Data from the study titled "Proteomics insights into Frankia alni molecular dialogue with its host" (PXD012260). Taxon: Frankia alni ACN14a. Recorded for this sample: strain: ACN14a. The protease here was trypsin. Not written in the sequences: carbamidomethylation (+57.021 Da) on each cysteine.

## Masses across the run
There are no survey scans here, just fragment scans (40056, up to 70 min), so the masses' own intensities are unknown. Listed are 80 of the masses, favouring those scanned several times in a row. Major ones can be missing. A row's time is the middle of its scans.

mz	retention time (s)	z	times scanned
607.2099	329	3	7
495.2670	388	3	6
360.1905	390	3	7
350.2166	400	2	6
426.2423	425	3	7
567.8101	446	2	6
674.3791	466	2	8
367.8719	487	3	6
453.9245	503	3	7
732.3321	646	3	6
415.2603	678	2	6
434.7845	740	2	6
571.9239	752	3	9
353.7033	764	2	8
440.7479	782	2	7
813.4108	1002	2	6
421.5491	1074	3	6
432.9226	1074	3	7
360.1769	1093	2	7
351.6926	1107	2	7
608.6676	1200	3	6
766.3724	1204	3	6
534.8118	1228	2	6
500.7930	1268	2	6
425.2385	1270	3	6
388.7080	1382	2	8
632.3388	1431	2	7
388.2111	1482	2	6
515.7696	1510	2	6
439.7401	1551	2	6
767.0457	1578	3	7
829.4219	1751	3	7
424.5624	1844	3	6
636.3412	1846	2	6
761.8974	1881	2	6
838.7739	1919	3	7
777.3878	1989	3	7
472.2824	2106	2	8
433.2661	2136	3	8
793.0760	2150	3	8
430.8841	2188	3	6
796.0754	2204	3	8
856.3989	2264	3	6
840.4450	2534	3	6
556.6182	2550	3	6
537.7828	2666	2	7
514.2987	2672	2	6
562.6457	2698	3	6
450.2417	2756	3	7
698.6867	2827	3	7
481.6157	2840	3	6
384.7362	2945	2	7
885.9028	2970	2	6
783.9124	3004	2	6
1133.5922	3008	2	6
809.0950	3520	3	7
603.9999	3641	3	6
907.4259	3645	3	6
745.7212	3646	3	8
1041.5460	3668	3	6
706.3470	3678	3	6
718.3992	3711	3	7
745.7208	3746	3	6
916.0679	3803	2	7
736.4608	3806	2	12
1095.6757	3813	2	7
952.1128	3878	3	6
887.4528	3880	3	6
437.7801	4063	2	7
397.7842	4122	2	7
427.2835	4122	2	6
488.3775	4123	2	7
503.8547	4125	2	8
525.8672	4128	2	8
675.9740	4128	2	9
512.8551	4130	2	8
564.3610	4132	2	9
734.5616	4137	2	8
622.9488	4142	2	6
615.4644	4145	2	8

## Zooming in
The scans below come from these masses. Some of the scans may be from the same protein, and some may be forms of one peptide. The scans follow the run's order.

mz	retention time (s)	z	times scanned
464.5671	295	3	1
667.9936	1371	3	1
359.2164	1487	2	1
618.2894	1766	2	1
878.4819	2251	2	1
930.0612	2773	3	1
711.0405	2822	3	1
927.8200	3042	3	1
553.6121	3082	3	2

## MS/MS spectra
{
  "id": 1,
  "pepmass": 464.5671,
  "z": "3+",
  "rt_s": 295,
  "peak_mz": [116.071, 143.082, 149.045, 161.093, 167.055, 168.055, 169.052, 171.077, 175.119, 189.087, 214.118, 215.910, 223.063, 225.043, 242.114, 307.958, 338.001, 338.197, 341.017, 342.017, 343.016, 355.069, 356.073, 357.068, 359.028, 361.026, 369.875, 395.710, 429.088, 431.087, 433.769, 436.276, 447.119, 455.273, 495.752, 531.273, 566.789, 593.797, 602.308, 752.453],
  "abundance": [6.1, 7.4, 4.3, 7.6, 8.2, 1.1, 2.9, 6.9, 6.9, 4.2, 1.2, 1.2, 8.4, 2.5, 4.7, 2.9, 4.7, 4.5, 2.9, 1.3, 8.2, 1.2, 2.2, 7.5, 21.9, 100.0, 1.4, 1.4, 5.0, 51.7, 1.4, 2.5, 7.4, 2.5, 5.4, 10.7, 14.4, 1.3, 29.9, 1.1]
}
Candidates, best first:
* STAAAAEDESKRR	99%
Protein: Cellulose-binding protein (FRAAL5914, Q0RDD0)
Peaks accounted for: 175.12 [y1 +R]; 338.20 [y5(2+)]; 395.71 [y6(2+) +D]; 495.75 [y8(2+) +AE]; 531.27 [y9(2+) +A]; 566.79 [y10(2+) +A]; 602.31 [y11(2+) +A]; 189.09 [b2 +ST]; 593.80 [y11-17(2+)]; 171.08 [b2-18]; 242.11 [b3-18]; 161.09 [a2]; 214.12 [int(AAA)]

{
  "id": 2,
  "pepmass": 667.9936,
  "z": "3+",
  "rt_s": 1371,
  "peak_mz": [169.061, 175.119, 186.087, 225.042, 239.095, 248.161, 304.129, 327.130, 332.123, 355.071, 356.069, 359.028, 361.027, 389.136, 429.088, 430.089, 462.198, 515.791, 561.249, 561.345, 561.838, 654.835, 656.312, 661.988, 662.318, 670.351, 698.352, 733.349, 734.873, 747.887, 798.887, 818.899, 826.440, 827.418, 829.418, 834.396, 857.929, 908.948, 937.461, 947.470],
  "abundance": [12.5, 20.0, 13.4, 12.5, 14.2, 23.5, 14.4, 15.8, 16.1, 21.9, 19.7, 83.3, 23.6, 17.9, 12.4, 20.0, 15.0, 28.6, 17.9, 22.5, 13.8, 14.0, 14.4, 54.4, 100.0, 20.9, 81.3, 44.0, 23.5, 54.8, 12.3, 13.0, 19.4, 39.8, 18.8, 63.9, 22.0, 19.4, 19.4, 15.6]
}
Candidates, best first:
* QGYGQEIREDGPSSHLTK	90%
Protein: Phospho-N-acetylmuramoyl-pentapeptide-transferase (mraY, Q0RNP4)
Peaks accounted for: 248.16 [y2 +TK]; 826.44 [y8]; 670.35 [y12(2+)]; 734.87 [y13(2+) +E]; 827.42 [y15(2+) +GQ]; 908.95 [y16(2+) +Y]; 937.46 [y17(2+) +G]; 186.09 [b2 +QG]; 818.90 [y15-17(2+)]; 169.06 [b2-17]; 332.12 [b3-17]; 661.99 [precursor-18(3+)]; 662.32 [precursor-17(3+)]

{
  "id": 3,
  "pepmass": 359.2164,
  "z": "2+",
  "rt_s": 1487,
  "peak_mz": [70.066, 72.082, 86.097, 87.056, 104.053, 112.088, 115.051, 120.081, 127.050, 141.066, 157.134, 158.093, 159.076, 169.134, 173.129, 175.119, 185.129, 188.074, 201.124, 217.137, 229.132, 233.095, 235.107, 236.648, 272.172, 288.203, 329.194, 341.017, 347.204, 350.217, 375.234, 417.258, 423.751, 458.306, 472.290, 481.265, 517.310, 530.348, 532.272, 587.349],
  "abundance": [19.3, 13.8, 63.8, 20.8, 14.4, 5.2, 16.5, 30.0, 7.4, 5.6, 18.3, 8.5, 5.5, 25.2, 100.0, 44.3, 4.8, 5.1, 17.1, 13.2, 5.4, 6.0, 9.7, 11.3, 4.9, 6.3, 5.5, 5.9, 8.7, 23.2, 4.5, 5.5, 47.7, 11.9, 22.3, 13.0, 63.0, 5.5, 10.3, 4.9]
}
Candidates, best first:
* SLGLTAR	80%
* another sequence or form	20%
Protein: Phospho-N-acetylmuramoyl-pentapeptide-transferase (mraY, Q0RNP4), if the peptide is right
Peaks accounted for: 175.12 [y1 +R]; 347.20 [y3 +TA]; 517.31 [y5 +GL]; 201.12 [b2 +SL]; 158.09 [y1-17]; 229.13 [y2-17]; 329.19 [y3-18]; 173.13 [a2]; 350.22 [precursor-18(2+)]; 86.10 [immonium L/I]; 112.09 [immonium R-17]

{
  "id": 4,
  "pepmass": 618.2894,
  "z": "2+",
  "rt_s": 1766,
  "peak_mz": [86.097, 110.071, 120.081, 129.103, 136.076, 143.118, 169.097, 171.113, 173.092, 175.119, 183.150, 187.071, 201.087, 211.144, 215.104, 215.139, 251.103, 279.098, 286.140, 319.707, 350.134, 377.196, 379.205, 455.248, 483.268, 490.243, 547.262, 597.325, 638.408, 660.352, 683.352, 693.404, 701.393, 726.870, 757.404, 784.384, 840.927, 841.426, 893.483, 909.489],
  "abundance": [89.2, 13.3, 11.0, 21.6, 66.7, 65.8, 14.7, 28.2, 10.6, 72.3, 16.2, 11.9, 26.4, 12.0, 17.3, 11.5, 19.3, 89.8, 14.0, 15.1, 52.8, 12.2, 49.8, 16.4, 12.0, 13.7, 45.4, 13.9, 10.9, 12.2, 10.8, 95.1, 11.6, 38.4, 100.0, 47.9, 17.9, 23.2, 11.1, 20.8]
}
Candidates, best first:
* YDAEPLGPAM[Oxidation]R	99%
Protein: Thymidylate kinase (tmk, Q0RSW2)
Peaks accounted for: 175.12 [y1 +R]; 490.24 [y4 +PAM[Oxidation]]; 547.26 [y5 +G]; 660.35 [y6 +L]; 757.40 [y7 +P]; 379.21 [y7(2+)]; 279.10 [b2 +YD]; 350.13 [b3 +A]; 483.27 [y5-64]; 693.40 [y7-64]; 893.48 [y9-64]; 251.10 [a2]; 143.12 [int(LG-28)]; 169.10 [int(PA)]; 171.11 [int(LG)]; 173.09 [int(AE-28)]; 183.15 [int(PL-28)]; 187.07 [int(DA)]; 201.09 [int(AE)]; 211.14 [int(PL)]; 86.10 [immonium L/I]; 136.08 [immonium Y]

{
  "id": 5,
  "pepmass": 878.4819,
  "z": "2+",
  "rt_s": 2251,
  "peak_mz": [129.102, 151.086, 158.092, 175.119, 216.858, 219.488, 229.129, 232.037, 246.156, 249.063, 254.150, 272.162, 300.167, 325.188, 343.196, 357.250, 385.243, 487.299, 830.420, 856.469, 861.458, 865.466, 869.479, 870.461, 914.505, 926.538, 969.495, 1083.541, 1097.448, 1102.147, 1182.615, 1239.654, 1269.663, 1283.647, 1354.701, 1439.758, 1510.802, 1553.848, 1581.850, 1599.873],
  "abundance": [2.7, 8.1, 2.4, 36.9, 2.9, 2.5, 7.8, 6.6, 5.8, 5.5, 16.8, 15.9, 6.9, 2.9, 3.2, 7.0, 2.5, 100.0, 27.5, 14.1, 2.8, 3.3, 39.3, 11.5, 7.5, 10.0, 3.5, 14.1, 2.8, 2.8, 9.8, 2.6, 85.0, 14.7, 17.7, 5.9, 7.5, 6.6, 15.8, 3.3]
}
Candidates, best first:
* LSAIATVNRPMDAVAAR	90%
Protein: Ferredoxin reductase (FRAAL3171, Q0RKZ0)
Peaks accounted for: 175.12 [y1 +R]; 246.16 [y2 +A]; 487.30 [y5 +AVA]; 830.42 [y8 +PMD]; 272.16 [b3 +LSA]; 385.24 [b4 +I]; 926.54 [b9]; 1269.66 [b12 +PMD]; 1439.76 [b14 +AV]; 1510.80 [b15 +A]; 1581.85 [b16 +A]; 158.09 [y1-17]; 229.13 [y2-17]; 300.17 [y3-17]; 969.50 [y9-17]; 1083.54 [y10-17]; 1182.62 [y11-17]; 1283.65 [y12-17]; 1354.70 [y13-17]; 254.15 [b3-18]; 357.25 [a4]; 1553.85 [a16]; 869.48 [precursor-18(2+)]; 343.20 [int(SAIA)]

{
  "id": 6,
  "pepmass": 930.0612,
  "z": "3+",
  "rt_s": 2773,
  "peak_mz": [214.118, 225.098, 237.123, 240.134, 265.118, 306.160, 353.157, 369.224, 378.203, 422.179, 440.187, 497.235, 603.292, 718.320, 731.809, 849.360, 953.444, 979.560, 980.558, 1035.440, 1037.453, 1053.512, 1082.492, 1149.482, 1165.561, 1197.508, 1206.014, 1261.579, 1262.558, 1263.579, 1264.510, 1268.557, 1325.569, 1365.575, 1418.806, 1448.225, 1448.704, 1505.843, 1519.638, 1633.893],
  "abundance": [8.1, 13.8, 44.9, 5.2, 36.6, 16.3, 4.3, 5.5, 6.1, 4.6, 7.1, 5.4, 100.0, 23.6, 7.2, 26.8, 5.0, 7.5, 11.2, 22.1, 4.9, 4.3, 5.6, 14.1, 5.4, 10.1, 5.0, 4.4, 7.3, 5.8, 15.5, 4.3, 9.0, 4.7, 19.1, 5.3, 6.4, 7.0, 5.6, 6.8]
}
Candidates, best first: not identified

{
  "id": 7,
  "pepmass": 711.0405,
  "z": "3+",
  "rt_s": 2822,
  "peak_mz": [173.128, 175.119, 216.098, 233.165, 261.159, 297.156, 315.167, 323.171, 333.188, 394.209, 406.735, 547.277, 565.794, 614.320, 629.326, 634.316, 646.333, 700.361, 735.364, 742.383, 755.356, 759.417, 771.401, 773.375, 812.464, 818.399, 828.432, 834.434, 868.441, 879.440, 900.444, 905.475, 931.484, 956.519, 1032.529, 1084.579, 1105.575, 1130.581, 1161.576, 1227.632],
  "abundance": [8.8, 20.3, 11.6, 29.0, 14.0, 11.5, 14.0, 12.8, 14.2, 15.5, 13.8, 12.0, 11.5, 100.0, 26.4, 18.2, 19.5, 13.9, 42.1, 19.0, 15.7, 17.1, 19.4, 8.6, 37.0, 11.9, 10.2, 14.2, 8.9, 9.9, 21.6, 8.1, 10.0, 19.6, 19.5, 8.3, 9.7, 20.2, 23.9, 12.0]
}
Candidates, best first:
* DKLTAASASIASIEAAPVEER isolated at M+2	90%
Protein: Cellulose-binding protein (FRAAL5914, Q0RDD0)
Peaks accounted for: 175.12 [y1 +R]; 629.33 [y5]; 315.17 [y5(2+)]; 700.36 [y6 +A]; 771.40 [y7 +A]; 900.44 [y8 +E]; 742.38 [b16-17(2+)]

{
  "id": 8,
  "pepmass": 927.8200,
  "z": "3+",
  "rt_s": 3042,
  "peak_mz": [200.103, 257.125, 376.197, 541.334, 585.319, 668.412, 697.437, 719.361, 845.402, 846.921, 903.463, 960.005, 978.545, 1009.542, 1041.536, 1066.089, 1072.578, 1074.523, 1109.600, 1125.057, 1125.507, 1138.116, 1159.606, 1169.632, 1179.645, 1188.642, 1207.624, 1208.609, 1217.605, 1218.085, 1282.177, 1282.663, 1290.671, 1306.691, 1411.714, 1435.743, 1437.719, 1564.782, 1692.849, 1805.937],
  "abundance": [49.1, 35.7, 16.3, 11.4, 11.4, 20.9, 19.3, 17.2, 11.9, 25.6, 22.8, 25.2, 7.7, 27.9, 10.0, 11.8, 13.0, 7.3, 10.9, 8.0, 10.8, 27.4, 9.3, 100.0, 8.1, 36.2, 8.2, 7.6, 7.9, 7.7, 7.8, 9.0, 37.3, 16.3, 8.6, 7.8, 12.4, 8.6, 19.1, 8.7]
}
Candidates, best first:
* AQGFTGSIVLLGAEEHPPYDRPPLSK isolated at M+2	99%
Protein: Ferredoxin reductase (FRAAL3171, Q0RKZ0)
Peaks accounted for: 541.33 [y5]; 697.44 [y6 +R]; 1072.58 [y9 +PYD]; 1169.63 [y10 +P]; 585.32 [y10(2+)]; 1306.69 [y11 +H]; 1435.74 [y12 +E]; 1564.78 [y13 +E]; 1692.85 [y15 +GA]; 846.92 [y15(2+)]; 1805.94 [y16 +L]; 903.46 [y16(2+)]; 960.01 [y17(2+) +L]; 1009.54 [y18(2+) +V]; 1066.09 [y19(2+) +I]; 1109.60 [y20(2+) +S]; 1138.12 [y21(2+) +G]; 1188.64 [y22(2+) +T]; 1290.67 [y24(2+) +GF]; 200.10 [b2 +AQ]; 257.13 [b3 +G]; 1282.18 [y24-17(2+)]; 1208.61 [b23-17(2+)]

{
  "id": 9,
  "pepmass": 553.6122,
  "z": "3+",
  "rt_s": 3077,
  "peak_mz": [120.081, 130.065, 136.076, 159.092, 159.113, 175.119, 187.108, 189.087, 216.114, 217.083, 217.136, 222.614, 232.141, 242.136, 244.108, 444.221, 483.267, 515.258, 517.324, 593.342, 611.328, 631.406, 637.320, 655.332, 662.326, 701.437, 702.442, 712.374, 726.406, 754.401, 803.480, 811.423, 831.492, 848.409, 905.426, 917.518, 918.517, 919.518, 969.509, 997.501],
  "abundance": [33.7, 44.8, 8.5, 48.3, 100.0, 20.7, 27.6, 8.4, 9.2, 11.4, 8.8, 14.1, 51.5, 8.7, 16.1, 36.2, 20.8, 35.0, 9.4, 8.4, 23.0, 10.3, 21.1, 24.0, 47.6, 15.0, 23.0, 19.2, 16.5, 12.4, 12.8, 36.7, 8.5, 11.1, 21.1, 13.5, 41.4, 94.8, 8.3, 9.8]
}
Candidates, best first:
* RAPGWSVGWFAPDGR	99%
Protein: Ferredoxin reductase (FRAAL3171, Q0RKZ0)
Peaks accounted for: 175.12 [y1 +R]; 232.14 [y2 +G]; 444.22 [y4 +PD]; 222.61 [y4(2+)]; 515.26 [y5 +A]; 662.33 [y6 +F]; 848.41 [y7 +W]; 905.43 [y8 +G]; 655.33 [b6]; 754.40 [b7 +V]; 811.42 [b8 +G]; 997.50 [b9 +W]; 637.32 [b6-18]; 726.41 [a7]; 969.51 [a9]; 159.11 [int(SV-28)]; 187.11 [int(SV)]; 216.11 [int(GW-28)]; 244.11 [int(GW)]; 120.08 [immonium F]; 159.09 [immonium W]

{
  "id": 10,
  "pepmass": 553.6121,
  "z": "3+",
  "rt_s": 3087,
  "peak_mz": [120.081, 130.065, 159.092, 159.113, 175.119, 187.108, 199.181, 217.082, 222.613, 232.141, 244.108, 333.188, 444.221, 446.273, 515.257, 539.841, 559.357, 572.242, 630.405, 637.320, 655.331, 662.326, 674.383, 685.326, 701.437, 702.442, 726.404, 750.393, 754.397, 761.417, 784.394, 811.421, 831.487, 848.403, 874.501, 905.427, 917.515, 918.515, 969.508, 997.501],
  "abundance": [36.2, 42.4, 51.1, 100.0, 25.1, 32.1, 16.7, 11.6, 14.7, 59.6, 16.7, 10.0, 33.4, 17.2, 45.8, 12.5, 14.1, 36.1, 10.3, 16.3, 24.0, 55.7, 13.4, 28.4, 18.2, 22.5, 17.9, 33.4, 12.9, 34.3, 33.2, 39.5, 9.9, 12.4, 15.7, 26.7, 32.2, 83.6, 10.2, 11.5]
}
Same precursor as scan 9 and at about the same time. Recurring here: scan 9's y1, y2, y4, y4(2+), y5, y6, y7 and y8.
Candidates, best first:
* RAPGWSVGWFAPDGR	99%
Protein: Ferredoxin reductase (FRAAL3171, Q0RKZ0)
Peaks accounted for: 175.12 [y1 +R]; 232.14 [y2 +G]; 444.22 [y4 +PD]; 222.61 [y4(2+)]; 515.26 [y5 +A]; 662.33 [y6 +F]; 848.40 [y7 +W]; 905.43 [y8 +G]; 655.33 [b6]; 754.40 [b7 +V]; 811.42 [b8 +G]; 997.50 [b9 +W]; 637.32 [b6-18]; 726.40 [a7]; 969.51 [a9]; 159.11 [int(SV-28)]; 187.11 [int(SV)]; 244.11 [int(GW)]; 120.08 [immonium F]; 159.09 [immonium W]

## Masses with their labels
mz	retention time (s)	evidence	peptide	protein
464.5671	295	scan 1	STAAAAEDESKRR	Cellulose-binding protein (Q0RDD0)
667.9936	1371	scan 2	QGYGQEIREDGPSSHLTK	mraY
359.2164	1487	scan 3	SLGLTAR (uncertain)	mraY, if the peptide is right
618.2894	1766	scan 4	YDAEPLGPAM[Oxidation]R	tmk
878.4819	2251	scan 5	LSAIATVNRPMDAVAAR	Ferredoxin reductase (Q0RKZ0)
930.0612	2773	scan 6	unknown	-
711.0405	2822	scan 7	DKLTAASASIASIEAAPVEER isolated at M+2	Cellulose-binding protein (Q0RDD0)
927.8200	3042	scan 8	AQGFTGSIVLLGAEEHPPYDRPPLSK isolated at M+2	Ferredoxin reductase (Q0RKZ0)
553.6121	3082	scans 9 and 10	RAPGWSVGWFAPDGR	Ferredoxin reductase (Q0RKZ0)

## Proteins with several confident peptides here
- Scans 1 and 7: 2 peptides of Cellulose-binding protein (FRAAL5914, Q0RDD0). These scans cover residues 156-168 and 199-219 of its 238 residues.
- Scans 5, 8, 9 and 10: 3 peptides of Ferredoxin reductase (FRAAL3171, Q0RKZ0). These scans cover residues 16-41 and 338-369 of its 396 residues.